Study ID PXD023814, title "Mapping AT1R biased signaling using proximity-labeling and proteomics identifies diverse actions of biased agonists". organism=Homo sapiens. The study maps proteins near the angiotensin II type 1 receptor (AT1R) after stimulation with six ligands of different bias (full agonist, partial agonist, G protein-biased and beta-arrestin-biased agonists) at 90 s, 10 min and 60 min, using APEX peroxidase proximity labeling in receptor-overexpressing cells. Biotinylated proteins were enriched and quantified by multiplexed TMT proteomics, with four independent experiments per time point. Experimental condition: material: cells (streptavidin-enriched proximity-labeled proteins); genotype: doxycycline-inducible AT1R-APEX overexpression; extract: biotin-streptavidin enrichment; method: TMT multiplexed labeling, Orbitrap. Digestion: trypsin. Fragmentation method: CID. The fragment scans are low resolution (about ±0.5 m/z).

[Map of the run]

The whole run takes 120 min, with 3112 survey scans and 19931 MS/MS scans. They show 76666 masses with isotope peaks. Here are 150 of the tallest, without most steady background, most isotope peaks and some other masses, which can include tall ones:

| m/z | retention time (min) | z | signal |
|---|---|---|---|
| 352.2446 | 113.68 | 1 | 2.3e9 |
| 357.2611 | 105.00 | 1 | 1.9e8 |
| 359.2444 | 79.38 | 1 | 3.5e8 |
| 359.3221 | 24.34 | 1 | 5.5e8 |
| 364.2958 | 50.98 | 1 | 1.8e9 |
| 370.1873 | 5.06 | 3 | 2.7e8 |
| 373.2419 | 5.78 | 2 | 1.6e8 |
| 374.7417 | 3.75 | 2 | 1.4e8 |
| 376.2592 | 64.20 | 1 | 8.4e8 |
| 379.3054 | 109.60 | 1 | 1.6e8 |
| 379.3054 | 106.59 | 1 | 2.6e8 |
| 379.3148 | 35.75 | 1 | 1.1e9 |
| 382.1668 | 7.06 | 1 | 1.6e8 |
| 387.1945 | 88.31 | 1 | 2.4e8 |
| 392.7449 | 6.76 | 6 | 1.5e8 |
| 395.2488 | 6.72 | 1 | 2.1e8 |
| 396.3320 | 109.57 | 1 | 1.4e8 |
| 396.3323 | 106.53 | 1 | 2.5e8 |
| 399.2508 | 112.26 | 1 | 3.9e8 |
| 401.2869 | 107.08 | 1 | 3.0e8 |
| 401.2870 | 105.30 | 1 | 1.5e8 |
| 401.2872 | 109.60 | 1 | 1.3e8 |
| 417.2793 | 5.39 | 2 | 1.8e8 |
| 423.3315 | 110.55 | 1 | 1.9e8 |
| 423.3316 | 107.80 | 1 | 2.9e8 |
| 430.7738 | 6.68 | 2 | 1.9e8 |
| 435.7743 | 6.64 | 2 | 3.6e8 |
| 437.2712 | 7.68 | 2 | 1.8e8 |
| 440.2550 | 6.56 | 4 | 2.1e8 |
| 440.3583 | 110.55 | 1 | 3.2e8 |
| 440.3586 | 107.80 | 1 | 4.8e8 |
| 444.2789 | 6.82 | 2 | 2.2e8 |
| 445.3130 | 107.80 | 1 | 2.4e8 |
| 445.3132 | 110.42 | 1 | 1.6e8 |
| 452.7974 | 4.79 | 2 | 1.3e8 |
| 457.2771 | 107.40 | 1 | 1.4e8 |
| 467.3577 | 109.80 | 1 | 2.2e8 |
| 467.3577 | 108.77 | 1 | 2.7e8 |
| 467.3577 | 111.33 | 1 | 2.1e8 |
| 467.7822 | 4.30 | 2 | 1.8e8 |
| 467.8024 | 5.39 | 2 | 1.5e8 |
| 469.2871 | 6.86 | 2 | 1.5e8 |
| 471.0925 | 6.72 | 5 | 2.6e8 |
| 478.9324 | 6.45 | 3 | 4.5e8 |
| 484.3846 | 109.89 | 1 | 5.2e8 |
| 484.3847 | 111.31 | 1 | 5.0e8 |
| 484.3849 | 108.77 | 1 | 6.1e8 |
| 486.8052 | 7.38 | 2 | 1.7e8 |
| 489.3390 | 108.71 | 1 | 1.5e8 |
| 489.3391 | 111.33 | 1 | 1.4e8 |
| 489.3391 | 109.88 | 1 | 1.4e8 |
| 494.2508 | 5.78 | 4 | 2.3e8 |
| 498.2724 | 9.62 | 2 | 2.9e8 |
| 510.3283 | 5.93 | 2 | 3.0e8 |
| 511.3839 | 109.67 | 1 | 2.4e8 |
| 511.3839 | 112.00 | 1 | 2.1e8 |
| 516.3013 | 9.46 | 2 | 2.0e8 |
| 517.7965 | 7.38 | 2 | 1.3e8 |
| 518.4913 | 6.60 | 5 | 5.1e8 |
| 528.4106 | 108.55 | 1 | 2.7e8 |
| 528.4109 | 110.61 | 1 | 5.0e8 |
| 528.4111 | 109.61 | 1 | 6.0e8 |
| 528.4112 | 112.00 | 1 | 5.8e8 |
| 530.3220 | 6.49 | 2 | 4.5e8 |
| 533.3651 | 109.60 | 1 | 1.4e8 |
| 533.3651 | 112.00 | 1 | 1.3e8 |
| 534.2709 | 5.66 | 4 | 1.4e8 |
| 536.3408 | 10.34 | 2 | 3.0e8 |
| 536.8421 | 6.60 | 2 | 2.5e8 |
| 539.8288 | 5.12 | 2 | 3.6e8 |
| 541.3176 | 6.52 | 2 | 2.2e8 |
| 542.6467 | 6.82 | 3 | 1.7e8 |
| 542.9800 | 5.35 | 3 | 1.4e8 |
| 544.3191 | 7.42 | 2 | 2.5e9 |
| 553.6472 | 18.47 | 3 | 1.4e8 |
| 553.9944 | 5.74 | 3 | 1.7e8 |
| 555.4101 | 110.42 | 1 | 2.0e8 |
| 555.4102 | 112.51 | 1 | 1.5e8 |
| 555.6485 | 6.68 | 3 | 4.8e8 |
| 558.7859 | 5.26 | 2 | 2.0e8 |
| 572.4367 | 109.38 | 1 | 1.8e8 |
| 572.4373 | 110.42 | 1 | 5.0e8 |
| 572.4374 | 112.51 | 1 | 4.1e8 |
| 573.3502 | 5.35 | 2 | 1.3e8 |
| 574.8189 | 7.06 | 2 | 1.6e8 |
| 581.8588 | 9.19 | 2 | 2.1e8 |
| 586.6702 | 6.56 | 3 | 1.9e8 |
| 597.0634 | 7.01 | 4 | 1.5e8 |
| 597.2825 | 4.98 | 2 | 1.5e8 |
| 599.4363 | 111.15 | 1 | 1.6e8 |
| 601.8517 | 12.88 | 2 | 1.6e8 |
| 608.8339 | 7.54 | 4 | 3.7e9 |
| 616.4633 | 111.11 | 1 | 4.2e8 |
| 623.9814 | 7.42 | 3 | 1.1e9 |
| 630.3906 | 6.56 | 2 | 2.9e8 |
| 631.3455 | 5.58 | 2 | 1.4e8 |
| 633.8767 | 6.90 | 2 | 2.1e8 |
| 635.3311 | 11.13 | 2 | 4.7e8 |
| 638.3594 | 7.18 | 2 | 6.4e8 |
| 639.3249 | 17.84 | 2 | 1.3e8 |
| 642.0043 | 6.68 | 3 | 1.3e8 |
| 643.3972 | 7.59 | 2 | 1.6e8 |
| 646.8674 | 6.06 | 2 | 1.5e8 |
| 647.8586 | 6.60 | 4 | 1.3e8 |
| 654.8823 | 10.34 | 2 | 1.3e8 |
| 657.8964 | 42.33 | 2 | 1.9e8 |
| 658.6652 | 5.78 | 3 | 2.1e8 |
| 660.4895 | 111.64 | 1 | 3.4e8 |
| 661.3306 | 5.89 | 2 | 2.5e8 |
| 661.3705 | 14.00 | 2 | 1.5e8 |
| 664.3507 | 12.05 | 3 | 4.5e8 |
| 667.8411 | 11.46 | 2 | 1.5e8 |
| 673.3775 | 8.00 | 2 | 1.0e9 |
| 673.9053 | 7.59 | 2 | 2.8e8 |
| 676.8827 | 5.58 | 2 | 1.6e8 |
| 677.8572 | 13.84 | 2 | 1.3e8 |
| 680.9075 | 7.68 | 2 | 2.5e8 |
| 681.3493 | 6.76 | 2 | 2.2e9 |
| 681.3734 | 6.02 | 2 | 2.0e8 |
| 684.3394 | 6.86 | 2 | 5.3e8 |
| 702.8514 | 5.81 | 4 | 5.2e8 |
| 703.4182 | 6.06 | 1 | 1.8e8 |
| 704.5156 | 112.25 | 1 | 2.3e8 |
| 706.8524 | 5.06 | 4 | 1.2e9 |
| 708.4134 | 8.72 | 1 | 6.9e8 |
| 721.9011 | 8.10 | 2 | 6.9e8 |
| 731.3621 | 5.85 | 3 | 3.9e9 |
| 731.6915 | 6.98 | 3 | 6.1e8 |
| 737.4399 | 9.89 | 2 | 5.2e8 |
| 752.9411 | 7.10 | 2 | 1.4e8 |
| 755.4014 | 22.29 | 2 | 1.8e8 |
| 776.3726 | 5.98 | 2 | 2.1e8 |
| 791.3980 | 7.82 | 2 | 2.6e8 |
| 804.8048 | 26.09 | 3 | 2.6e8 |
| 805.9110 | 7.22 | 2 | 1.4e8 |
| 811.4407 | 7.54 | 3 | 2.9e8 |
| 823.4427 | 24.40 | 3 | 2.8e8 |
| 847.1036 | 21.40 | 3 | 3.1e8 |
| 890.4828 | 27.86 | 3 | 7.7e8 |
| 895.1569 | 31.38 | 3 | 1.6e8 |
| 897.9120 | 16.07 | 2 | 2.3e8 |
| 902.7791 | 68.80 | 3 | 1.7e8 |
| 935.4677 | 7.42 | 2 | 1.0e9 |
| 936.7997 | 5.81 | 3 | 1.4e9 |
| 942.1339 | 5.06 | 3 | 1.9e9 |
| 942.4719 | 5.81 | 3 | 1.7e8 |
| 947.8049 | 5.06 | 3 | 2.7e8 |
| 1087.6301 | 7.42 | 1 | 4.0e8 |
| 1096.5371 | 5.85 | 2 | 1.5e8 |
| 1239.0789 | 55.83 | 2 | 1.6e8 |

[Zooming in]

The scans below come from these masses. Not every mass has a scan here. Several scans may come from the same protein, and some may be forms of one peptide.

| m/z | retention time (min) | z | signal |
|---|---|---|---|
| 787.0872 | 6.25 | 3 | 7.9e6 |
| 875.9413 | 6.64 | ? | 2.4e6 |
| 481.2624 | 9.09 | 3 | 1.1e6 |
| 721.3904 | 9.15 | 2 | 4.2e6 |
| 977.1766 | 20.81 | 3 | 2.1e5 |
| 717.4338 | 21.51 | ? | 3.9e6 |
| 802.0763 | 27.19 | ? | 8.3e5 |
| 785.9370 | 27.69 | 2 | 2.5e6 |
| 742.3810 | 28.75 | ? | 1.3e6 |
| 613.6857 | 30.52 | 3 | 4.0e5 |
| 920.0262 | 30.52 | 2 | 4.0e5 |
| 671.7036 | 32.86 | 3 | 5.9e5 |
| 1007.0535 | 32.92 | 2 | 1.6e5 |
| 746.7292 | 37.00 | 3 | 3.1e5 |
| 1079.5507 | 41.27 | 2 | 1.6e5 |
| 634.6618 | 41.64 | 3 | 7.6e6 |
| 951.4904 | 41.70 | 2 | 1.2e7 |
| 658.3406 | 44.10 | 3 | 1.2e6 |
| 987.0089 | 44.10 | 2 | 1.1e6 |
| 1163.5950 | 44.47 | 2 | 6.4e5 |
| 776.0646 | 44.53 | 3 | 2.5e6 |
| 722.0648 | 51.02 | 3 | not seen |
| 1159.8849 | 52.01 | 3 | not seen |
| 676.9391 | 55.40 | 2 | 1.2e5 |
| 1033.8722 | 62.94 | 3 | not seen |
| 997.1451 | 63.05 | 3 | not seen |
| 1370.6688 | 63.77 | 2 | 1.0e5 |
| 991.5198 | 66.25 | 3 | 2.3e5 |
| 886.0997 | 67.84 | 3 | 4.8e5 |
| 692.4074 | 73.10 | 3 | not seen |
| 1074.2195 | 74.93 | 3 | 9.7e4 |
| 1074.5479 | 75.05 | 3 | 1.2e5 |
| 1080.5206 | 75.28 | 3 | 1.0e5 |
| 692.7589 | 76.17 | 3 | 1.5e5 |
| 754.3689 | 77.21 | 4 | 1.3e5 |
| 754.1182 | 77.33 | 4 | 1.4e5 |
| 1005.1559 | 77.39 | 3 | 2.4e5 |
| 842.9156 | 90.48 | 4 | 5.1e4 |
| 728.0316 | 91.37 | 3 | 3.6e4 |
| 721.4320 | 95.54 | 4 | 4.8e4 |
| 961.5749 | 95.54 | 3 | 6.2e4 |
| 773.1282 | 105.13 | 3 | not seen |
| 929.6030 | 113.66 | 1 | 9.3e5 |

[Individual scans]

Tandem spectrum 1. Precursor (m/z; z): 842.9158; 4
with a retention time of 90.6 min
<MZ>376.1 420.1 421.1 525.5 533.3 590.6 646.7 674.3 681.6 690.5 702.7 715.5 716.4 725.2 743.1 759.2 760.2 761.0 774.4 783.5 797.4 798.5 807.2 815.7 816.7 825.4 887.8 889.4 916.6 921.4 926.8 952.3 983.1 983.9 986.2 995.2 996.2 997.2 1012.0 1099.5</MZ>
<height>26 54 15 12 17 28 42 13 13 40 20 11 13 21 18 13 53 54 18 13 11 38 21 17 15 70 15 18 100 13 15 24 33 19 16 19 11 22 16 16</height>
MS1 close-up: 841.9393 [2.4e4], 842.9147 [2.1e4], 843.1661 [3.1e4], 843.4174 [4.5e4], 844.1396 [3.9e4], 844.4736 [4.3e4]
Top hit: [+229.1629]-NTESLFEELSSAGSGLIGDVDEGADLLGMGR
ID confidence: 99%
Lower-ranked matches: none in contention
Protein: C-Jun-amino-terminal kinase-interacting protein 4 (SPAG9, O60271)
Fragment ions: 916.6 = y19²⁺ | 420.1 = y4 | 646.7 = y6 or b9²⁺ | 690.5 = b10²⁺ | 983.1 = b17²⁺ | 952.3 = y20²⁺ | 774.4 = b5 | 889.4 = y9 | 533.3 = y5 | 1012.0 = b18²⁺ | 926.8 = b16²⁺ | 421.1 = y4 13C | 887.8 = y18²⁺ | 674.3 = y13²⁺ | 759.2 = y15²⁺ | 921.4 = b6

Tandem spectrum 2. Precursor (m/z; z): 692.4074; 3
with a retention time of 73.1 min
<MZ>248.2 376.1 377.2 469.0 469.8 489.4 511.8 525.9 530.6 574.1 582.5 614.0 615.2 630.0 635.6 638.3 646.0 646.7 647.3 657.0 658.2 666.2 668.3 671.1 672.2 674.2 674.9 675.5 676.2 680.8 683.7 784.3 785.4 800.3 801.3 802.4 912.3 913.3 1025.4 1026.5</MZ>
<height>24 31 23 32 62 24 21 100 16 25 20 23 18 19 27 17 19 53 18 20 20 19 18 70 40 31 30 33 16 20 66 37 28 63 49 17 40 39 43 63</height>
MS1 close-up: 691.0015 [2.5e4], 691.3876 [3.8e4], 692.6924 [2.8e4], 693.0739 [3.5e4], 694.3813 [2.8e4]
Top hit: [+229.1629]-C[+57.0215]LALLHLLQLGYLYR
ID confidence: 99%
Lower-ranked matches: none in contention
Protein: XK-related protein 8 (XKR8, Q9H6D3)
Fragment ions: 525.9 = b7²⁺ | 671.1 = y5 | 800.3 = b5 | 646.7 = b9²⁺ | 1025.4 = y8 | 912.3 = y7 | 672.2 = y5 13C | 784.3 = y6 | 469.0 = b6²⁺ | 574.1 = b3 | 614.0 = y4 | 582.5 = b8²⁺ | 638.3 = y10²⁺

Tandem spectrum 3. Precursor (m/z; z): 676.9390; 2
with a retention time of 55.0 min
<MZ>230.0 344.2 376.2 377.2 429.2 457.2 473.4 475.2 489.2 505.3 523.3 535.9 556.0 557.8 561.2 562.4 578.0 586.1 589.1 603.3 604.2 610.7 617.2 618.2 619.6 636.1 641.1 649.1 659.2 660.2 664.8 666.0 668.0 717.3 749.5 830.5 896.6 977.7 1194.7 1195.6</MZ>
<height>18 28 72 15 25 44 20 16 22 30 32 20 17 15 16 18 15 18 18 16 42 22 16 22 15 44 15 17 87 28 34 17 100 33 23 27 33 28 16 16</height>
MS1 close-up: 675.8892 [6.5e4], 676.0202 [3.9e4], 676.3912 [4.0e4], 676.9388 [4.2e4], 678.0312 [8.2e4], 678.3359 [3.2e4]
Top hit: [+229.1629]-NIFLLFK[+229.1629]
ID confidence: 99%
Lower-ranked matches: none in contention
Protein: Double-stranded RNA-specific adenosine deaminase (ADAR, P55265)
Fragment ions: 668.0 = prec-H2O²⁺ | 376.2 = y1 | 457.2 = b2 | 636.1 = y3 | 604.2 = b3 | 896.6 = y5 | 717.3 = b4 | 523.3 = y2 | 505.3 = y2-H2O or y6²⁺ | 977.7 = b6 | 344.2 = b1 | 830.5 = b5 | 429.2 = a2 | 749.5 = y4 | 618.2 = y3-H2O | 586.1 = b3-H2O | 377.2 = y1 13C

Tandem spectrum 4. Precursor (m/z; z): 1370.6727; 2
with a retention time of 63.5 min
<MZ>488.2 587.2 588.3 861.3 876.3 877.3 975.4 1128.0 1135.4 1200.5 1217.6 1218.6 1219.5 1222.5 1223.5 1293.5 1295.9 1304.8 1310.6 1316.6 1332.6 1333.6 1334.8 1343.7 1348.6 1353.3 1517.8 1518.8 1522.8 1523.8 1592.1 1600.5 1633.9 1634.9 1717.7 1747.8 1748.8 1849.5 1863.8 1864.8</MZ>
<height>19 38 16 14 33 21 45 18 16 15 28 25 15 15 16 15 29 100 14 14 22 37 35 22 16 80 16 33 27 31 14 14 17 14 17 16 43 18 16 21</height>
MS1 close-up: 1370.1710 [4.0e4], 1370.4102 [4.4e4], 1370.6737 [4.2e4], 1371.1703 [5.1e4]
Top hit: [+229.1629]-ELDEC[+57.0215]FAQANDQMEILDSLIR as its M+1 isotope
ID confidence: 70%
Lower-ranked matches: [+229.1629]-ELDEC[+57.0215]FAQAN[+0.9840]DQMEILDSLIR - 5%; something else - 25%
The extra dalton could be deamidation or an isotope peak.
Protein: Desmoplakin (DSP, P15924), if the peptide is right
Fragment ions, assuming the first: 587.2 = b3 | 876.3 = b5 | 1217.6 = y10 | 1218.6 = y10 13C | 1332.6 = y11 | 1864.8 = y16 13C | 877.3 = b5 13C | 488.2 = y4 | 1517.8 = y13 | 588.3 = b3 13C | 1863.8 = y16 | 1222.5 = b8 | 1293.5 = b9 | 1200.5 = y10-NH3

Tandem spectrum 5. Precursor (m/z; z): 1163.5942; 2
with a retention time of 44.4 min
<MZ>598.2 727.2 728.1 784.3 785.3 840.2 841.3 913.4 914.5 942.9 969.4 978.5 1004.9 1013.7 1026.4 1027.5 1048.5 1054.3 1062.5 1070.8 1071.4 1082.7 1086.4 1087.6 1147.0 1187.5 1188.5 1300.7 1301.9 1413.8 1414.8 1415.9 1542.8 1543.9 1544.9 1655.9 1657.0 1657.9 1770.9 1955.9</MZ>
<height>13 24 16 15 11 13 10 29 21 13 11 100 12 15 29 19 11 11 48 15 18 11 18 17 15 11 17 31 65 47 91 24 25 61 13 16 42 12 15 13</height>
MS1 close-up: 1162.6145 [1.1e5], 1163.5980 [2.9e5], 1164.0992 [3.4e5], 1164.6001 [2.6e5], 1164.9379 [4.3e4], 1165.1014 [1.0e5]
Top hit: [+229.1629]-ATYATSDFTLLELNNAANPA
ID confidence: 90%
Lower-ranked matches: none in contention
Protein: Protease 1 (P15636, Achromobacter lyticus), a common contaminant
Fragment ions: 1413.8 = b11 | 1300.7 = b10 | 913.4 = y9 | 1026.4 = y10 | 1542.8 = b12 | 914.5 = y9 13C | 1027.5 = y10 13C | 1086.4 = b8 | 1655.9 = b13 | 784.3 = y8 | 1187.5 = b9

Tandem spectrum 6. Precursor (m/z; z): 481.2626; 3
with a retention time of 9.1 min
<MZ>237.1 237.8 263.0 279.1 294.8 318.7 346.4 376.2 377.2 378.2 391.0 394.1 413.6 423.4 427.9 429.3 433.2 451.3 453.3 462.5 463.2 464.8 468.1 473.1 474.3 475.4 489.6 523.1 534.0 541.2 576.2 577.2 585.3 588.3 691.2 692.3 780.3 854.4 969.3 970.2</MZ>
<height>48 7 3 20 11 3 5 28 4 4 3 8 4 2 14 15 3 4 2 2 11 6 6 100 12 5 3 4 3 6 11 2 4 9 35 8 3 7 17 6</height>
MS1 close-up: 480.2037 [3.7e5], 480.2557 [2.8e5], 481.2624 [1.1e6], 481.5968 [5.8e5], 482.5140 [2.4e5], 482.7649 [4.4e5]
Top hit: [+229.1629]-AQFDYDPK[+229.1629]
ID confidence: 99%
Lower-ranked matches: none in contention
Protein: 55 kDa erythrocyte membrane protein (MPP1, Q00013)
Fragment ions: 473.1 = y2 | 237.1 = y2²⁺ | 691.2 = b4 | 376.2 = y1 | 969.3 = b6 | 429.3 = b2 | 427.9 = b5²⁺ | 474.3 = y2 13C | 294.8 = y3²⁺ | 576.2 = b3 | 588.3 = y3 | 692.3 = b4 13C | 854.4 = b5 | 970.2 = b6 13C | 377.2 = y1 13C | 577.2 = b3 13C

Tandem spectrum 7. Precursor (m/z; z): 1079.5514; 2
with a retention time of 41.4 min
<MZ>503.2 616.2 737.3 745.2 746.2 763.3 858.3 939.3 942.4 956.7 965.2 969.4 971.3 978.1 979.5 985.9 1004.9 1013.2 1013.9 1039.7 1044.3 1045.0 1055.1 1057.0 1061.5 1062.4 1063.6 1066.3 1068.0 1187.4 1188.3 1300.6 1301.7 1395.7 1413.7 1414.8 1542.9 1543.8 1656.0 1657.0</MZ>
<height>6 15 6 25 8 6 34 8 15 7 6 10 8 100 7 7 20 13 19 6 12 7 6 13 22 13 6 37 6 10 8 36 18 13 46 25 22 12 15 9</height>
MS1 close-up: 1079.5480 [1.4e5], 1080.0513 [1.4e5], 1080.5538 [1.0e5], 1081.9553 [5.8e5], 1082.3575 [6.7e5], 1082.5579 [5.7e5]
Relative to scan 5, the neutral mass is about 168.09 Da lighter. Recurring here: that scan's b9, b10, b11, b12 and b13. Shifted by that mass: scan 5's y8 to 616.2 (y6 here), y9 to 745.2 (y7 here), y10 to 858.3 (y8 here).
Top hit: [+229.1629]-ATYATSDFTLLELNNAAN
ID confidence: 90%
Lower-ranked matches: none in contention
Protein: Protease 1 (P15636, Achromobacter lyticus), a common contaminant
Fragment ions: 1413.7 = b11 | 1300.6 = b10 | 858.3 = y8 | 1414.8 = b11 13C | 745.2 = y7 | 1542.9 = b12 | 1301.7 = b10 13C | 1656.0 = b13 | 616.2 = y6 | 1395.7 = b11-H2O | 1543.8 = b12 13C | 1187.4 = b9 | 1657.0 = b13 13C | 939.3 = b7 | 971.3 = y9 | 746.2 = y7 13C | 1188.3 = b9 13C | 737.3 = b5 | 503.2 = y5

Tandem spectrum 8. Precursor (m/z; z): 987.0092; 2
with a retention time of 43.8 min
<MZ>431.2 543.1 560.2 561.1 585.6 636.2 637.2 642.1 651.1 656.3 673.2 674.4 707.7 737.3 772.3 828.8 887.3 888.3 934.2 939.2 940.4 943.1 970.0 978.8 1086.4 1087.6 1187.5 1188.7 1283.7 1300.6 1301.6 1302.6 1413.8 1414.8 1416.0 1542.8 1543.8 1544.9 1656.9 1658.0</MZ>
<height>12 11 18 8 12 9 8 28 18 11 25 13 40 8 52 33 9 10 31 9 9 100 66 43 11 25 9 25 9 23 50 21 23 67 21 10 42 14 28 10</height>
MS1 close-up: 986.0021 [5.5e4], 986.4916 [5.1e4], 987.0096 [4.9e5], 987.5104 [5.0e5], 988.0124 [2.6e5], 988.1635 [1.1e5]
Compared with scan 7, this peptide measures about 185.08 Da lighter. Recurring here: that scan's b5, b9, b10, b11 and b12. Shifted by that mass: that scan's y6 to 431.2 (y4 here), y7 to 560.2 (y5 here), y8 to 673.2 (y6 here).
Top hit: [+229.1629]-ATYATSDFTLLELNNA
ID confidence: 99%
Lower-ranked matches: none in contention
Protein: Protease 1 (P15636, Achromobacter lyticus), a common contaminant
Fragment ions: 978.8 = prec-NH3²⁺ | 673.2 = y6 | 1413.8 = b11 | 1300.6 = b10 | 560.2 = y5 | 674.4 = y6 13C | 431.2 = y4 | 656.3 = y6-NH3 | 543.1 = y5-NH3 | 1086.4 = b8 | 1542.8 = b12 | 636.2 = b4 | 887.3 = y8 | 1187.5 = b9 | 737.3 = b5 | 561.1 = y5 13C

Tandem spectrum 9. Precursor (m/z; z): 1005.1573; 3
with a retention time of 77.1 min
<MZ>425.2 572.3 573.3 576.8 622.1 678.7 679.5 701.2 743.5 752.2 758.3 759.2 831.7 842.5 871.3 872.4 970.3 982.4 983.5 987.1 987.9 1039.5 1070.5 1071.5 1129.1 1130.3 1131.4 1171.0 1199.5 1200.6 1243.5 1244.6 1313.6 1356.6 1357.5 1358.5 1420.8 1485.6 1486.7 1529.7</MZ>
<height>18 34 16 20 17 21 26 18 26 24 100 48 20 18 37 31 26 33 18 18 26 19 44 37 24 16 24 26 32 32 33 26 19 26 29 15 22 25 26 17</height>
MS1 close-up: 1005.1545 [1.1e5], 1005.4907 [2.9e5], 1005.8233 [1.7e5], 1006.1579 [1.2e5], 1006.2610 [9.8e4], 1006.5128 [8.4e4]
Top hit: [+229.1629]-EYTESMC[+57.0215]LLESELEAQLGEFHLR
ID confidence: 99%
Lower-ranked matches: none in contention
Protein: Rho family-interacting cell polarization regulator 1 (RIPOR1, Q6ZS17)
Fragment ions: 758.3 = y6 | 759.2 = y6 13C | 1070.5 = y9 | 871.3 = y7 | 1071.5 = y9 13C | 572.3 = y4 | 1243.5 = b8 | 1199.5 = y10 | 1244.6 = b8 13C | 1486.7 = b10 13C | 1356.6 = b9 | 970.3 = b6 | 743.5 = b10²⁺ | 1485.6 = b10 | 752.2 = b4 | 1131.4 = y19²⁺ | 831.7 = y21³⁺ | 842.5 = b12-H2O²⁺ | 701.2 = y5 | 425.2 = y3 | 573.3 = y4 13C

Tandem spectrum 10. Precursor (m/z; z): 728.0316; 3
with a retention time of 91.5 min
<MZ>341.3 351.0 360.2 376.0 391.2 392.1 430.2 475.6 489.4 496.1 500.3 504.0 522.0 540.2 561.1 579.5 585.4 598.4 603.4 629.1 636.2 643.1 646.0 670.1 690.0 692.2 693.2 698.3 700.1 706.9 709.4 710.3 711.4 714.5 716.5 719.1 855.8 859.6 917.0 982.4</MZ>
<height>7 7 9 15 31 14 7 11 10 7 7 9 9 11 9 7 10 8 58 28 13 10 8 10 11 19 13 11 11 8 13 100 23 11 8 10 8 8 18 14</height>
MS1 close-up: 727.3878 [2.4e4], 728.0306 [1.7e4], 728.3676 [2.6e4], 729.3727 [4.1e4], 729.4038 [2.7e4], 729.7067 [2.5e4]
Top hit: [+229.1629]-AASIDLLEDVFSNLDMEA
ID confidence: 60%
Lower-ranked matches: something else - 40%
Protein: DENN domain-containing protein 1A (DENND1A, Q8TEH3), if the peptide is right
Fragment ions: 629.1 = b10²⁺ | 692.2 = y6 | 917.0 = b15²⁺ | 982.4 = b16²⁺ | 859.6 = b14²⁺ | 579.5 = b9²⁺

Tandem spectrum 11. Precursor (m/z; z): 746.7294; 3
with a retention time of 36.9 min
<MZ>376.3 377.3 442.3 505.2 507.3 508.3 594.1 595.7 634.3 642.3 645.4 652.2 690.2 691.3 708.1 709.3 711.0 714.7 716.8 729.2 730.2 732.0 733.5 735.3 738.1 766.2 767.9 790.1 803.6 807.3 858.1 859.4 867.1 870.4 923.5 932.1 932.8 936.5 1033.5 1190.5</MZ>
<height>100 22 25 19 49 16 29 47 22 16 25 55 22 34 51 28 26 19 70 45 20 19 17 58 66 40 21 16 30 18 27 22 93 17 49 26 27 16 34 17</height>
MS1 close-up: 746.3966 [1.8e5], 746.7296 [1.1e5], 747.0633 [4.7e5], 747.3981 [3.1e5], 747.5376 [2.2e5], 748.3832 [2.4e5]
Top hit: [+229.1629]-VLPSEGDDFLEVNSMK[+229.1629]
ID confidence: 90%
Lower-ranked matches: none in contention
Protein: Microtubule cross-linking factor 2 (MTCL2, O94964)
Fragment ions: 376.3 = y1 | 716.8 = b11²⁺ | 652.2 = b10²⁺ | 708.1 = y4 | 507.3 = y2 | 595.7 = b9²⁺ | 766.2 = b12²⁺ | 594.1 = y3 | 709.3 = y4 13C | 932.1 = b15²⁺ | 442.3 = b2 | 690.2 = y4-H2O | 377.3 = y1 13C | 807.3 = y5 | 733.5 = y11-H2O²⁺ | 936.5 = y6 | 508.3 = y2 13C

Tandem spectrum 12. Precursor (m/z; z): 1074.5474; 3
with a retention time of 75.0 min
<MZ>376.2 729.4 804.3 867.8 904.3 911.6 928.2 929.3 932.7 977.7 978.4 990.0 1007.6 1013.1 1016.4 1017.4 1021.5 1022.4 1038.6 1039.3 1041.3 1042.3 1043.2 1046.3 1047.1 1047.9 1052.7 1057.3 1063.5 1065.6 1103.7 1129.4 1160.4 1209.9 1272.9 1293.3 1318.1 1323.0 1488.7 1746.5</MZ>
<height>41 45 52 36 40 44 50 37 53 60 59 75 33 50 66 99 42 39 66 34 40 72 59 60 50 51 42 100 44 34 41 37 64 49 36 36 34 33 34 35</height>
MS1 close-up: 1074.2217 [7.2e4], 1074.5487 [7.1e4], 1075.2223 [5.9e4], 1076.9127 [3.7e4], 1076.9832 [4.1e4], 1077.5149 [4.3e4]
Top hit: [+229.1629]-APVTDTN[+0.9840]IPSHLEQMLDILVQEENER
ID confidence: 55%
Lower-ranked matches: [+229.1629]-APVTDTNIPSHLEQ[+0.9840]MLDILVQEENER - 30%; something else - 15%
Positional isomers that this scan does not fully resolve.
Protein: FHF complex subunit HOOK interacting protein 2A (FHIP2A, Q5W0V3)
Fragment ions, assuming the first: 990.0 = b16²⁺ | 1042.3 = y17²⁺ | 1016.4 = y8 | 1160.4 = b19²⁺ | 804.3 = y6 | 1209.9 = b20²⁺ | 1103.7 = b18²⁺ | 1129.4 = y9 | 867.8 = b14²⁺ | 1488.7 = y12

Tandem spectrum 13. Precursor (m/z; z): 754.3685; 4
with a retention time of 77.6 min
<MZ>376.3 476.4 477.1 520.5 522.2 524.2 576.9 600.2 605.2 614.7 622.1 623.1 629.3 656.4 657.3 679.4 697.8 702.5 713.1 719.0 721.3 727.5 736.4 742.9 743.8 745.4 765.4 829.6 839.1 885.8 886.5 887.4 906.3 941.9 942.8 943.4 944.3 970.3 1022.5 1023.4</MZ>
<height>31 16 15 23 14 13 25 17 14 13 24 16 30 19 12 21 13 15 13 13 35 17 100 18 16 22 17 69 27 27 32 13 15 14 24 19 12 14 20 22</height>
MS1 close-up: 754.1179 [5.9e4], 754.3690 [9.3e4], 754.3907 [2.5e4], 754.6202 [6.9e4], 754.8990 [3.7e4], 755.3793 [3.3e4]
Top hit: [+229.1629]-EYTESMC[+57.0215]LLESELEAQLGEFHLR as its M+1 isotope
ID confidence: 80%
Lower-ranked matches: something else - 20%
Protein: Rho family-interacting cell polarization regulator 1 (RIPOR1, Q6ZS17), if the peptide is right
Fragment ions: 829.6 = y14²⁺ | 721.3 = y12²⁺ | 942.8 = y16²⁺ | 1022.5 = y17²⁺ | 970.3 = b6 | 522.2 = b2

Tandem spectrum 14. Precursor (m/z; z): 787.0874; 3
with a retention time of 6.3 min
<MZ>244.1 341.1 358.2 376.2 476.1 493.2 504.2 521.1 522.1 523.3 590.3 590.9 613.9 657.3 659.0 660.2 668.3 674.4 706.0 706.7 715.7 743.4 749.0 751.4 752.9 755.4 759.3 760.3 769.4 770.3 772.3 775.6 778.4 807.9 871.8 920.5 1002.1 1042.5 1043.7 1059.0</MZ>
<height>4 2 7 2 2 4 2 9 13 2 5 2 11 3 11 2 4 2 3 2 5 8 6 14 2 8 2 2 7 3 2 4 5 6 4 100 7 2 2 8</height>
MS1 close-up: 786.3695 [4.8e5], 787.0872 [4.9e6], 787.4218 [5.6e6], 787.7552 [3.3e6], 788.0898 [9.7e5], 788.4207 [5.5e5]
Top hit: DQNYPGAIAIHHPNVAEK[+229.1629]R
ID confidence: 99%
Lower-ranked matches: none in contention
Protein: Protease 1 (P15636, Achromobacter lyticus), a common contaminant
Fragment ions: 920.5 = y15²⁺ | 751.4 = y11²⁺ | 522.1 = b10²⁺ or y7²⁺ | 613.9 = y15³⁺ | 659.0 = y9²⁺ | 521.1 = b4 | 358.2 = b3 | 244.1 = b2 | 871.8 = y14²⁺ | 493.2 = a4 | 657.3 = b6-H2O | 1043.7 = b10 | 504.2 = b4-NH3 | 1042.5 = y7 | 341.1 = b3-NH3

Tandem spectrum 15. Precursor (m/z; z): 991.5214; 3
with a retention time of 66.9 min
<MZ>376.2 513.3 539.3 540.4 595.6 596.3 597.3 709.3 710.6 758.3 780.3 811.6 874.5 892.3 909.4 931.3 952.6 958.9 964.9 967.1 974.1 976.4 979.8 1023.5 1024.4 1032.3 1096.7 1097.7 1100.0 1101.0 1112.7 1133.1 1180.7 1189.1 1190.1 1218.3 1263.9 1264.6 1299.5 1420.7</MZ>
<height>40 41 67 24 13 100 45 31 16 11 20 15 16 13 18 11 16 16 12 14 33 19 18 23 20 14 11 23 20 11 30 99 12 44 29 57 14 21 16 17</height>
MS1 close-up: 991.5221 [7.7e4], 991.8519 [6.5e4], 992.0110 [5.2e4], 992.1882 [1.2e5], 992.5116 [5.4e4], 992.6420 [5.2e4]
Top hit: [+229.1629]-GPEPGPQPTMEGDVLDTLEALGYK[+229.1629]
ID confidence: 90%
Lower-ranked matches: none in contention
Protein: Protein FAM98B (FAM98B, Q52LJ0)
Fragment ions: 596.3 = y3 | 539.3 = y2 | 597.3 = y3 13C | 1189.1 = b21²⁺ | 513.3 = b3 | 376.2 = y1 | 709.3 = y4 | 540.4 = y2 13C | 1023.5 = b18-H2O²⁺ | 780.3 = y5 | 976.4 = b17²⁺ | 909.4 = y6 | 1299.5 = b23²⁺ | 874.5 = b7-H2O | 811.6 = b14²⁺ | 967.1 = b17-H2O²⁺ | 1032.3 = y17-H2O²⁺ or b18²⁺ | 892.3 = b7

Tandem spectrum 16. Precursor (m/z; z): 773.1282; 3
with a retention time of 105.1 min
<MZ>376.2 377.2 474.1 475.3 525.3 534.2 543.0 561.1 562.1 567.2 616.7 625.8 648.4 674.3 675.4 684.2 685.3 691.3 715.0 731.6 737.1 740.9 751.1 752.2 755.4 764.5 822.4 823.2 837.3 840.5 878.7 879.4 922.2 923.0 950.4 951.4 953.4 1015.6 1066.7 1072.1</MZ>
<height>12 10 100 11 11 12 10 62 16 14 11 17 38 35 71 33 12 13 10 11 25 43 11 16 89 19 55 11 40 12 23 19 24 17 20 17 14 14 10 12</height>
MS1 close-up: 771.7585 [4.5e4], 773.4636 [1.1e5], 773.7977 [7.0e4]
Top hit: [+229.1629]-LVANNVIITTVLYLSDALR
ID confidence: 99%
Lower-ranked matches: none in contention
Protein: Dedicator of cytokinesis protein 4 (DOCK4, Q8N1I0)
Fragment ions: 474.1 = y4 | 675.4 = b11-H2O²⁺ | 561.1 = y5 | 822.4 = b13²⁺ or b6-H2O | 740.9 = b12²⁺ | 837.3 = y7 | 674.3 = y6 | 684.2 = b11²⁺ | 950.4 = y8 | 625.8 = b10-H2O²⁺ | 562.1 = y5 13C | 1015.6 = b17²⁺ | 953.4 = b7 | 840.5 = b6 | 1072.1 = b18²⁺ | 475.3 = y4 13C | 525.3 = y9²⁺

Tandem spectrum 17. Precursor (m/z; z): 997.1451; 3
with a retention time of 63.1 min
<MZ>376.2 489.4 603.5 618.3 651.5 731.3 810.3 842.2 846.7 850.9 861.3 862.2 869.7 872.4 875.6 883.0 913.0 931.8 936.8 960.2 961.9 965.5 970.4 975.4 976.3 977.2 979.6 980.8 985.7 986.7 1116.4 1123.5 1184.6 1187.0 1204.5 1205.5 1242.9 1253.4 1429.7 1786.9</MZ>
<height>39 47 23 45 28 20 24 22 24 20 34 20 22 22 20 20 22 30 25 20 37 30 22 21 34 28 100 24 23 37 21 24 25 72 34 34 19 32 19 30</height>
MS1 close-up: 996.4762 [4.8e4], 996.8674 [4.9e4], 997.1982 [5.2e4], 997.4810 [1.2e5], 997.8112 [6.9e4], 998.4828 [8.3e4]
Top hit: [+229.1629]-ADFNLADFEC[+57.0215]EEDPFDNLELK[+229.1629]
ID confidence: 99%
Lower-ranked matches: none in contention
Protein: Ubiquitin-associated protein 1 (UBAP1, Q9NZ09)
Fragment ions: 1187.0 = b18²⁺ | 489.4 = y2 | 618.3 = y3 | 376.2 = y1 | 1204.5 = y8 | 976.3 = b7 | 861.3 = b6 | 1123.5 = b8 | 869.7 = y12²⁺ | 731.3 = y4 | 960.2 = y6 | 862.2 = b6 13C

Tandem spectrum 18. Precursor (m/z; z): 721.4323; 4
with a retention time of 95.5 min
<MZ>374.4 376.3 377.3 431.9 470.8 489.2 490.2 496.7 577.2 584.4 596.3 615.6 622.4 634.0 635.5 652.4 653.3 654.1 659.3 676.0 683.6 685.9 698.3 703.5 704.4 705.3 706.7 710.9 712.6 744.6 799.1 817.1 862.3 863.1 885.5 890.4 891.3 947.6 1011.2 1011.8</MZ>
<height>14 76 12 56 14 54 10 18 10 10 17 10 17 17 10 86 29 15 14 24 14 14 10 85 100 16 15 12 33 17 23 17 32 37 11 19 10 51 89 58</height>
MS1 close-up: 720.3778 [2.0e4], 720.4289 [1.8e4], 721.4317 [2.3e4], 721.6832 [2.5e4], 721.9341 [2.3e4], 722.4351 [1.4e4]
Top hit: [+229.1629]-WNVLGLQGALLTHFLQPIYLK[+229.1629]
ID confidence: 90%
Lower-ranked matches: none in contention
Protein: Double-stranded RNA-specific adenosine deaminase (ADAR, P55265)
Fragment ions: 1011.2 = b16²⁺ | 652.4 = y3 | 376.3 = y1 | 431.9 = y5²⁺ | 489.2 = y2 | 862.3 = y5 | 653.3 = y3 13C | 890.4 = b14²⁺ | 817.1 = b13²⁺ | 377.3 = y1 13C | 490.2 = y2 13C | 698.3 = b11²⁺

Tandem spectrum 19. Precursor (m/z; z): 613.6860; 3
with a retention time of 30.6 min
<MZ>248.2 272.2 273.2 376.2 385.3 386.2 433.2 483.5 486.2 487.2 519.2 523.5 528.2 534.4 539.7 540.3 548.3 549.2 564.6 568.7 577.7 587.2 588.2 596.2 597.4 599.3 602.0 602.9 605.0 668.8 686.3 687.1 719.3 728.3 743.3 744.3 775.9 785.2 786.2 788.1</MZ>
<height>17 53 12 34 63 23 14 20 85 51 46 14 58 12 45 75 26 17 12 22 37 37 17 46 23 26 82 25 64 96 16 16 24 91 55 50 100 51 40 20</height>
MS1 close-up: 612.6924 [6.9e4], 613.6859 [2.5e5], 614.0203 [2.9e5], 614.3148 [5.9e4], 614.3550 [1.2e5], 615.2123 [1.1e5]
Top hit: [+229.1629]-EEVPTPTLGSITIPR
ID confidence: 99%
Lower-ranked matches: none in contention
Protein: DENN domain-containing protein 1A (DENND1A, Q8TEH3)
Fragment ions: 728.3 = b12²⁺ | 486.2 = y4 | 385.3 = y3 | 528.2 = y10²⁺ | 743.3 = y7 | 272.2 = y2 | 587.2 = b3 | 577.7 = b9²⁺ | 599.3 = y5 | 386.2 = y3 13C | 483.5 = b7-H2O²⁺ | 588.2 = b3 13C | 686.3 = y6

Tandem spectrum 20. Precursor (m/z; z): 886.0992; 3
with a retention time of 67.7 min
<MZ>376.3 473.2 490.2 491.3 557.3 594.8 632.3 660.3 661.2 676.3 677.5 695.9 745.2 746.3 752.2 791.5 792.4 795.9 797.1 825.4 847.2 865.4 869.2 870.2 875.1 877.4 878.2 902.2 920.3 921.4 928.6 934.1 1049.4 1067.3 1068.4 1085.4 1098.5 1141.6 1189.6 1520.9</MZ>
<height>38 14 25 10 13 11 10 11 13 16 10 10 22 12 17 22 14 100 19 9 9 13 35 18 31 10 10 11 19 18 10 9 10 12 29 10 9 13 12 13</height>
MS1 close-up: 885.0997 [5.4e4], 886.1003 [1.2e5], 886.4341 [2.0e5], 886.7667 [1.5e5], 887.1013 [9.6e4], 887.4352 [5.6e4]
Top hit: [+229.1629]-DVLGMAQDEMAQAFEDWNK[+229.1629]
ID confidence: 99%
Lower-ranked matches: none in contention
Protein: 6-phosphogluconate dehydrogenase, decarboxylating (PGD, P52209)
Fragment ions: 376.3 = y1 | 869.2 = b14²⁺ | 490.2 = y2 | 791.5 = y4 | 745.2 = b5 | 920.3 = y5 | 676.3 = y3 | 792.4 = y4 13C | 557.3 = b3 | 1067.3 = y6 | 746.3 = b5 13C | 660.3 = b10²⁺ or y9-H2O²⁺ | 594.8 = b9²⁺ | 695.9 = b11²⁺ | 1049.4 = y6-H2O | 491.3 = y2 13C

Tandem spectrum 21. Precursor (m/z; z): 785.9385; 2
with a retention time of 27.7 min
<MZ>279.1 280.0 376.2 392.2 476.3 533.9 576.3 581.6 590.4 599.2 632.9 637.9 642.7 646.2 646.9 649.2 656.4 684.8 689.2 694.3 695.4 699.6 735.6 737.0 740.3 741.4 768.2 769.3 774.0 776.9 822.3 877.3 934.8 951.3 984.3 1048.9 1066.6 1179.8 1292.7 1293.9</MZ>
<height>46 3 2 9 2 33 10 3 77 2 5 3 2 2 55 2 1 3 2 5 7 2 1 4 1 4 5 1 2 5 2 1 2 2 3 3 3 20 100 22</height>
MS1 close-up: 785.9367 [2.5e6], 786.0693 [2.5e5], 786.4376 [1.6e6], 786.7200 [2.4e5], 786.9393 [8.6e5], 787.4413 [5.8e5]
Top hit: [+229.1629]-THLIQEDILPY
ID confidence: 99%
Lower-ranked matches: none in contention
Protein: Roundabout homolog 1 (ROBO1, Q9Y6N7)
Fragment ions: 1292.7 = b9 | 590.4 = b8²⁺ | 646.9 = b9²⁺ | 279.1 = y2 | 533.9 = b7²⁺ | 1293.9 = b9 13C | 1179.8 = b8 | 392.2 = y3 | 695.4 = b10²⁺ | 694.3 = b4 | 776.9 = prec-H2O²⁺ | 1066.6 = b7 | 951.3 = b6

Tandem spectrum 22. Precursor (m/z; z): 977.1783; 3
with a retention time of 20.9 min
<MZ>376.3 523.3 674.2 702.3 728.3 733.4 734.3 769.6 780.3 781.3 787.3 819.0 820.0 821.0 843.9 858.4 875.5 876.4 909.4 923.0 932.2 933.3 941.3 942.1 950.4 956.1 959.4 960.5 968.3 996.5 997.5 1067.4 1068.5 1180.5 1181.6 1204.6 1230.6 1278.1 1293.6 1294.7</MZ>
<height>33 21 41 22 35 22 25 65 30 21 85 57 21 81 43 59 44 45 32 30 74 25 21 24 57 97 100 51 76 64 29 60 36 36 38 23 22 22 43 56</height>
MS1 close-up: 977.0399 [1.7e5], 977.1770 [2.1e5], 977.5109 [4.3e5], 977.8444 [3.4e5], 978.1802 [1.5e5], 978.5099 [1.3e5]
Top hit: [+229.1629]-DLAQAPDM[+15.9949]QGGHAVLIASEEQFK[+229.1629]
ID confidence: 98%
Lower-ranked matches: none in contention
Protein: Lethal(2) giant larvae protein homolog 1 (LLGL1, Q15334)
Fragment ions: 932.2 = b16²⁺ | 769.6 = b13²⁺ | 996.5 = y6 | 1067.4 = y7 | 858.4 = y14²⁺ | 819.0 = b14²⁺ | 875.5 = b15²⁺ | 1293.6 = y9 | 1180.5 = y8 | 1068.5 = y7 13C | 728.3 = b5 | 376.3 = y1 | 909.4 = y5 | 780.3 = y4 | 997.5 = y6 13C | 734.3 = b12²⁺ | 702.3 = y17³⁺ | 1278.1 = b22²⁺ | 523.3 = y2

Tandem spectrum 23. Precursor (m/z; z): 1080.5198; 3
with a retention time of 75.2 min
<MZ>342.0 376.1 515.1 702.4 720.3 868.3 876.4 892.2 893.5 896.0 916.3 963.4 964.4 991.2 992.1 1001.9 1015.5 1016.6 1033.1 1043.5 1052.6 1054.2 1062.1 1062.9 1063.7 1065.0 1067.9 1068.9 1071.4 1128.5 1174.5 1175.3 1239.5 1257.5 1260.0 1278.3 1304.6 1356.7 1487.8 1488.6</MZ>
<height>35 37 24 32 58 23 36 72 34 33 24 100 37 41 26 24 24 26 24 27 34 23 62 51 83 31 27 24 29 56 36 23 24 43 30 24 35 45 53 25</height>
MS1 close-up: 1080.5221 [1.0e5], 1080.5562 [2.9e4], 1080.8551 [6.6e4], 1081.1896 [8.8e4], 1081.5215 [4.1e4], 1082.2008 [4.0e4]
Top hit: [+229.1629]-FDLDGDAPDEIATYMVEHDFILQAER
ID confidence: 90%
Lower-ranked matches: none in contention
Protein: Serine/threonine-protein kinase WNK2 (WNK2, Q9Y3S1)
Fragment ions: 963.4 = b7 | 892.2 = b6 | 720.3 = b4 | 1128.5 = y9 | 1487.8 = y12 | 1356.7 = y11 | 1257.5 = y10 | 991.2 = y8 | 964.4 = b7 13C | 876.4 = y7 | 1174.5 = y20²⁺ | 1304.6 = b10 | 1239.5 = y10-H2O | 1033.1 = y17²⁺

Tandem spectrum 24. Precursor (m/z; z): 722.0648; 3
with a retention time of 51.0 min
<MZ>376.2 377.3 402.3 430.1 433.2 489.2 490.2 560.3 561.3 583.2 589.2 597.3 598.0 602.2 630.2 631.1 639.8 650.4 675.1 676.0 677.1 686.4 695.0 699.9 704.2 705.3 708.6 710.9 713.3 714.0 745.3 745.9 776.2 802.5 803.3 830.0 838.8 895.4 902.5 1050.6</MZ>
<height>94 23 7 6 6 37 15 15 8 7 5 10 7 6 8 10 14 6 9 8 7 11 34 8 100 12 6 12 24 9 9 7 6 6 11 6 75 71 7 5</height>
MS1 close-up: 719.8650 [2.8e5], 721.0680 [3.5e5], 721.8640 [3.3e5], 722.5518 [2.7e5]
Top hit: [+229.1629]-FPDLTVEDLETDALK[+229.1629]
ID confidence: 99%
Lower-ranked matches: none in contention
Protein: Protein phosphatase Slingshot homolog 2 (SSH2, Q76I76)
Fragment ions: 376.2 = y1 | 838.8 = b13²⁺ | 895.4 = b14²⁺ | 489.2 = y2 | 695.0 = b10²⁺ | 377.3 = y1 13C | 490.2 = y2 13C | 560.3 = y3 | 803.3 = b5 | 745.3 = b11²⁺ | 630.2 = b9²⁺ | 902.5 = b6 | 776.2 = y5 | 589.2 = b3

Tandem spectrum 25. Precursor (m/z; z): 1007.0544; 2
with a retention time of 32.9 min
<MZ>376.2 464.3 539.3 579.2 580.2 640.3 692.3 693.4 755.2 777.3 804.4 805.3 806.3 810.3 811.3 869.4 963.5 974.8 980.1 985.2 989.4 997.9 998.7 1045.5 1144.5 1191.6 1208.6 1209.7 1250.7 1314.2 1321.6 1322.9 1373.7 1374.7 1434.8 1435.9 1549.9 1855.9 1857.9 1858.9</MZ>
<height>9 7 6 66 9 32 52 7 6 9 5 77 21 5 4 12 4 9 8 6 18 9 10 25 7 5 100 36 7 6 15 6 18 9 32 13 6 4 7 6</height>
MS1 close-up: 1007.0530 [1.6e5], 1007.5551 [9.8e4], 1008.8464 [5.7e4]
Top hit: [+229.1629]-AYDLLPIENDTYK[+229.1629]
ID confidence: 99%
Lower-ranked matches: none in contention
Protein: Syntaxin-binding protein 3 (STXBP3, O00186)
Fragment ions: 1208.6 = y8 | 805.3 = b5 | 579.2 = b3 | 692.3 = b4 | 1209.7 = y8 13C | 1434.8 = y10 | 640.3 = y3 | 806.3 = b5 13C | 1373.7 = b10 | 1321.6 = y9 | 1435.9 = y10 13C | 869.4 = y5 | 580.2 = b3 13C | 777.3 = a5 | 997.9 = prec-H2O²⁺ | 1374.7 = b10 13C | 376.2 = y1 | 693.4 = b4 13C | 464.3 = b2 | 1144.5 = b8 | 1549.9 = y11 | 539.3 = y2 | 755.2 = y4 | 1191.6 = y8-NH3

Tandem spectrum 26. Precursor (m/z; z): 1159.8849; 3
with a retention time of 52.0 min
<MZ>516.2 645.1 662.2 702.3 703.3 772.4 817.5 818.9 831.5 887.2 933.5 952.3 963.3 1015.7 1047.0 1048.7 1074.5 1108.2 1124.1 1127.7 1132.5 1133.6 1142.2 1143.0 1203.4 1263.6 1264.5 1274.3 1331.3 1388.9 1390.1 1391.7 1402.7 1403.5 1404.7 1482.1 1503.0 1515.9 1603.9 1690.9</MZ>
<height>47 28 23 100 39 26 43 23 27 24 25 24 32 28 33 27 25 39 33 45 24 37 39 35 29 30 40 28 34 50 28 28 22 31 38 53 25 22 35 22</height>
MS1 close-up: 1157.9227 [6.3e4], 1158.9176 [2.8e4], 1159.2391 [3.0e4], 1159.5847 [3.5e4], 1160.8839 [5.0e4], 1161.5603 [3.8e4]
Top hit: [+229.1629]-LSTAGLFQTDC[+57.0215]EHADSLAQAAEDDWPPFR
ID confidence: 90%
Lower-ranked matches: none in contention
Protein: Lethal(2) giant larvae protein homolog 1 (LLGL1, Q15334)
Fragment ions: 702.3 = y5 | 1482.1 = b25²⁺ | 1388.9 = b24²⁺ | 516.2 = y4 | 817.5 = y6 | 1264.5 = b22-H2O²⁺ | 1108.2 = y19²⁺ | 703.3 = y5 13C | 1331.3 = y11 or b23²⁺ | 963.3 = y17²⁺ | 1263.6 = b10 | 1203.4 = y10 | 772.4 = b6 | 1074.5 = b18²⁺ | 1132.5 = y9 | 1402.7 = y12

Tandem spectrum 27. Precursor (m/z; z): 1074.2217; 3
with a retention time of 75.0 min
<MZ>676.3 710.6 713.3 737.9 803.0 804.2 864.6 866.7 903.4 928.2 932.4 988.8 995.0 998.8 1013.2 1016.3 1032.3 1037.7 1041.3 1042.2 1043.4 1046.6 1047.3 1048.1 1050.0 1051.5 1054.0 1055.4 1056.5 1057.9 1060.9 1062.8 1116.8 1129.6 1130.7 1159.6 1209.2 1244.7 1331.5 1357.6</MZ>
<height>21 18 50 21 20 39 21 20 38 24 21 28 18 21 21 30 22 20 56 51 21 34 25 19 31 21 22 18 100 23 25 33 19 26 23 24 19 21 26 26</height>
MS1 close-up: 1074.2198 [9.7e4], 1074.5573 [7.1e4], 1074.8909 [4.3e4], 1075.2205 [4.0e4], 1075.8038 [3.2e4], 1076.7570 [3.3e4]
Top hit: [+229.1629]-APVTDTNIPSHLEQMLDILVQEENER
ID confidence: 99%
Lower-ranked matches: none in contention
Protein: FHF complex subunit HOOK interacting protein 2A (FHIP2A, Q5W0V3)
Fragment ions: 1041.3 = b8 | 713.3 = b5 | 804.2 = y6 | 903.4 = y7 | 1046.6 = b17²⁺ | 1016.3 = y8 | 988.8 = b16²⁺ | 1129.6 = y9 | 1357.6 = y11 | 1159.6 = b19²⁺ | 1130.7 = y9 13C | 1244.7 = y10 | 998.8 = y16²⁺ | 676.3 = y5 | 932.4 = b15²⁺ | 1037.7 = b17-H2O²⁺ | 803.0 = b13²⁺ | 866.7 = b14²⁺ | 1209.2 = b20²⁺

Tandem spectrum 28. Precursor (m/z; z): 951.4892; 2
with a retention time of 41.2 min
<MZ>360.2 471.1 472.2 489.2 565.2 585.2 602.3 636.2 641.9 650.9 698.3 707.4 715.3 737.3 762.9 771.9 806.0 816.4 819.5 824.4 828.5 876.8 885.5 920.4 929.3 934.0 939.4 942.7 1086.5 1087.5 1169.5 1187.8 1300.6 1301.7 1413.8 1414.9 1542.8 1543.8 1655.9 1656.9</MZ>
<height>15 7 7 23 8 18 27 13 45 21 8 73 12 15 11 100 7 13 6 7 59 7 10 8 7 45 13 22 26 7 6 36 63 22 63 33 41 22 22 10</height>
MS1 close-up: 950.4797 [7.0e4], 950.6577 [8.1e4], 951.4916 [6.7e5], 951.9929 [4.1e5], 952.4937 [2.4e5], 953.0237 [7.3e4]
Relative to scan 8, the neutral mass is about 71.04 Da lighter. Recurring here: scan 8's b4, b5, b8, b10, b11 and b12. Shifted by that mass: that scan's y4 to 360.2 (y3 here), y5 to 489.2 (y4 here), y6 to 602.3 (y5 here), y8 to 816.4 (y7 here).
Top hit: [+229.1629]-ATYATSDFTLLELNN
ID confidence: 99%
Lower-ranked matches: none in contention
Protein: Protease 1 (P15636, Achromobacter lyticus), a common contaminant
Fragment ions: 1300.6 = b10 | 1413.8 = b11 | 1542.8 = b12 | 1414.9 = b11 13C | 602.3 = y5 | 1086.5 = b8 | 489.2 = y4 | 1543.8 = b12 13C | 1301.7 = b10 13C | 1655.9 = b13 | 942.7 = prec-H2O²⁺ | 585.2 = y5-NH3 | 360.2 = y3 | 737.3 = b5 | 939.4 = b7 | 636.2 = b4 | 816.4 = y7 | 715.3 = y6 | 1656.9 = b13 13C | 565.2 = b3 | 698.3 = y6-NH3 | 824.4 = b6 | 471.1 = y4-H2O | 1087.5 = b8 13C | 1169.5 = b9-H2O

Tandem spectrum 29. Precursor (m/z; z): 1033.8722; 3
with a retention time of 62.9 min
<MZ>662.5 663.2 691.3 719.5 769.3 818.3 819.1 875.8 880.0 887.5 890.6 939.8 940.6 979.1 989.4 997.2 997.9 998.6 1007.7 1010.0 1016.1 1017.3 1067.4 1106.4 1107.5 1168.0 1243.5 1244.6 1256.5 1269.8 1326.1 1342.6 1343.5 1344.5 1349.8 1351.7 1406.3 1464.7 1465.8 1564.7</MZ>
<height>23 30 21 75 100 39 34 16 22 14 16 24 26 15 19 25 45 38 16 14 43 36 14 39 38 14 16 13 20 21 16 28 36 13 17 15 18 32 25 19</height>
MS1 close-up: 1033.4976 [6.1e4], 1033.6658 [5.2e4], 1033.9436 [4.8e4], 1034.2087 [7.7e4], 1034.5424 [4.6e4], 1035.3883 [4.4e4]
Top hit: [+229.1629]-AVIIHGFVEELVVNEDPEYQWIDR
ID confidence: 90%
Lower-ranked matches: none in contention
Protein: C2 domain-containing protein 5 (C2CD5, Q86YS7)
Fragment ions: 769.3 = b12²⁺ | 719.5 = b11²⁺ | 997.9 = b16²⁺ | 818.3 = b13²⁺ | 1106.4 = y8 | 1464.7 = y11 | 663.2 = b10²⁺ | 1465.8 = y11 13C | 939.8 = b15²⁺ | 1256.5 = b20²⁺ | 875.8 = b14²⁺ | 1067.4 = y17²⁺

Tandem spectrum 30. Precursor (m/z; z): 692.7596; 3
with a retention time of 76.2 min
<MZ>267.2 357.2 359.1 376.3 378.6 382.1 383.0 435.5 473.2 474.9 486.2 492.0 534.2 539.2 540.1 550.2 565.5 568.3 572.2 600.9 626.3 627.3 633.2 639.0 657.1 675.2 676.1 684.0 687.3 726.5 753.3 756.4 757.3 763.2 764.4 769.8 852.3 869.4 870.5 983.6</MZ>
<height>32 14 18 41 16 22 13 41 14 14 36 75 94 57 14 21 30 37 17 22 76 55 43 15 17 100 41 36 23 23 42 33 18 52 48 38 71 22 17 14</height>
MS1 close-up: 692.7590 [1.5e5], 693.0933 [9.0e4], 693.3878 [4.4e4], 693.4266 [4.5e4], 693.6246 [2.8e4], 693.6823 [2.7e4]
Top hit: [+229.1629]-TVAALALLFAIHSYK[+229.1629]
ID confidence: 99%
Lower-ranked matches: none in contention
Protein: Structural maintenance of chromosomes protein 1A (SMC1A, Q14683)
Fragment ions: 626.3 = y3 | 492.0 = b8²⁺ | 539.2 = y2 | 763.2 = y4 | 753.3 = y11²⁺ | 376.3 = y1 | 435.5 = b7²⁺ | 769.8 = b13²⁺ | 756.4 = b6 | 565.5 = b9²⁺ | 600.9 = b10²⁺ | 382.1 = y4²⁺ | 869.4 = b7 | 757.3 = b6 13C | 359.1 = y1-NH3 | 572.2 = b4 | 473.2 = a3 | 540.1 = y2 13C

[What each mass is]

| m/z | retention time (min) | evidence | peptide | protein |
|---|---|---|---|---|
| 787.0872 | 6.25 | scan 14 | DQNYPGAIAIHHPNVAEK[+229.1629]R | Protease 1 (P15636) of Achromobacter lyticus, a contaminant |
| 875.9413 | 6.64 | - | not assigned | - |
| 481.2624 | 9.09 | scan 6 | [+229.1629]-AQFDYDPK[+229.1629] | MPP1 |
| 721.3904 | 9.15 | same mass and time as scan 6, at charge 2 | [+229.1629]-AQFDYDPK[+229.1629] | MPP1 |
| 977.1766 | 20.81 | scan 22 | [+229.1629]-DLAQAPDM[+15.9949]QGGHAVLIASEEQFK[+229.1629] | LLGL1 |
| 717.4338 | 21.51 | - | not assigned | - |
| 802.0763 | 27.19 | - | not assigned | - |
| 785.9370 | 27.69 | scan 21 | [+229.1629]-THLIQEDILPY | ROBO1 |
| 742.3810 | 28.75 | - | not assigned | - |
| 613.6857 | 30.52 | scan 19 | [+229.1629]-EEVPTPTLGSITIPR | DENND1A |
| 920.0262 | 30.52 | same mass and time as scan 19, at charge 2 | [+229.1629]-EEVPTPTLGSITIPR | DENND1A |
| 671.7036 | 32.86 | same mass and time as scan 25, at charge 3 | [+229.1629]-AYDLLPIENDTYK[+229.1629] | STXBP3 |
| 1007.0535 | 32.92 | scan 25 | [+229.1629]-AYDLLPIENDTYK[+229.1629] | STXBP3 |
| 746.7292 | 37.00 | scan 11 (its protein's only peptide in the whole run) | [+229.1629]-VLPSEGDDFLEVNSMK[+229.1629] | MTCL2 (rests on one peptide) |
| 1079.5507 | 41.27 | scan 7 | [+229.1629]-ATYATSDFTLLELNNAAN | Protease 1 (P15636) of Achromobacter lyticus, a contaminant |
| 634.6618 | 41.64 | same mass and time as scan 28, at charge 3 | [+229.1629]-ATYATSDFTLLELNN | Protease 1 (P15636) of Achromobacter lyticus, a contaminant |
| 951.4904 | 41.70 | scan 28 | [+229.1629]-ATYATSDFTLLELNN | Protease 1 (P15636) of Achromobacter lyticus, a contaminant |
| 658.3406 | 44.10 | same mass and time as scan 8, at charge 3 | [+229.1629]-ATYATSDFTLLELNNA | Protease 1 (P15636) of Achromobacter lyticus, a contaminant |
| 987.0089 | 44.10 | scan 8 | [+229.1629]-ATYATSDFTLLELNNA | Protease 1 (P15636) of Achromobacter lyticus, a contaminant |
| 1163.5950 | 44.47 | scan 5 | [+229.1629]-ATYATSDFTLLELNNAANPA | Protease 1 (P15636) of Achromobacter lyticus, a contaminant |
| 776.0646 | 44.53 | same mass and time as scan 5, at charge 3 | [+229.1629]-ATYATSDFTLLELNNAANPA | Protease 1 (P15636) of Achromobacter lyticus, a contaminant |
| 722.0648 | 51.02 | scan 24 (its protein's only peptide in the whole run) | [+229.1629]-FPDLTVEDLETDALK[+229.1629] | SSH2 (rests on one peptide) |
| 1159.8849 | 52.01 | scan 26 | [+229.1629]-LSTAGLFQTDC[+57.0215]EHADSLAQAAEDDWPPFR | LLGL1 |
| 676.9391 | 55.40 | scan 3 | [+229.1629]-NIFLLFK[+229.1629] | ADAR |
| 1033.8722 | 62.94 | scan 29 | [+229.1629]-AVIIHGFVEELVVNEDPEYQWIDR | C2CD5 |
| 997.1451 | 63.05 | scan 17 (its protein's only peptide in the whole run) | [+229.1629]-ADFNLADFEC[+57.0215]EEDPFDNLELK[+229.1629] | UBAP1 (rests on one peptide) |
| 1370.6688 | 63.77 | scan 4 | [+229.1629]-ELDEC[+57.0215]FAQANDQMEILDSLIR as its M+1 isotope (uncertain) | DSP, if the peptide is right |
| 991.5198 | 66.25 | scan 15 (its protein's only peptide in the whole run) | [+229.1629]-GPEPGPQPTMEGDVLDTLEALGYK[+229.1629] | FAM98B (rests on one peptide) |
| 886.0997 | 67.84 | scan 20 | [+229.1629]-DVLGMAQDEMAQAFEDWNK[+229.1629] | PGD |
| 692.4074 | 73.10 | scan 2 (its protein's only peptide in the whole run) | [+229.1629]-C[+57.0215]LALLHLLQLGYLYR | XKR8 (rests on one peptide) |
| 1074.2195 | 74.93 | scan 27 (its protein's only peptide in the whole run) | [+229.1629]-APVTDTNIPSHLEQMLDILVQEENER | FHIP2A (rests on one peptide) |
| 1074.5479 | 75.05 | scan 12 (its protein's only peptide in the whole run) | [+229.1629]-APVTDTN[+0.9840]IPSHLEQMLDILVQEENER (site uncertain) | FHIP2A (rests on one peptide) |
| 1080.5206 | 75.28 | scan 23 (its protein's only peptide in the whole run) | [+229.1629]-FDLDGDAPDEIATYMVEHDFILQAER | WNK2 (rests on one peptide) |
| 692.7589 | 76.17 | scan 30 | [+229.1629]-TVAALALLFAIHSYK[+229.1629] | SMC1A |
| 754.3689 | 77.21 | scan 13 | [+229.1629]-EYTESMC[+57.0215]LLESELEAQLGEFHLR as its M+1 isotope (uncertain) | RIPOR1, if the peptide is right |
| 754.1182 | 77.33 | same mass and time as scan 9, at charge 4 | [+229.1629]-EYTESMC[+57.0215]LLESELEAQLGEFHLR | RIPOR1 |
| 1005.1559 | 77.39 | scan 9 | [+229.1629]-EYTESMC[+57.0215]LLESELEAQLGEFHLR | RIPOR1 |
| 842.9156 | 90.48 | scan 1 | [+229.1629]-NTESLFEELSSAGSGLIGDVDEGADLLGMGR | SPAG9 |
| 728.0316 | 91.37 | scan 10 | [+229.1629]-AASIDLLEDVFSNLDMEA (uncertain) | DENND1A, if the peptide is right |
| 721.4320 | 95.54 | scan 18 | [+229.1629]-WNVLGLQGALLTHFLQPIYLK[+229.1629] | ADAR |
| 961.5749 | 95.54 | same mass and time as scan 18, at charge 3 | [+229.1629]-WNVLGLQGALLTHFLQPIYLK[+229.1629] | ADAR |
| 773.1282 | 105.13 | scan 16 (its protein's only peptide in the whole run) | [+229.1629]-LVANNVIITTVLYLSDALR | DOCK4 (rests on one peptide) |
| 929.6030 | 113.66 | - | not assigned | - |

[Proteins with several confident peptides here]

- Scans 3 and 18: 2 peptides of Double-stranded RNA-specific adenosine deaminase (ADAR, P55265). These scans cover residues 1043-1063 and 1160-1166 of its 1226 residues.
- Scans 5, 7, 8, 14 and 28: 5 peptides of Protease 1 (P15636, Achromobacter lyticus), a common contaminant. These scans cover residues 312-331 and 343-361 of its 653 residues.
- Scans 22 and 26: 2 peptides of Lethal(2) giant larvae protein homolog 1 (LLGL1, Q15334). These scans cover residues 473-501 and 812-834 of its 1064 residues.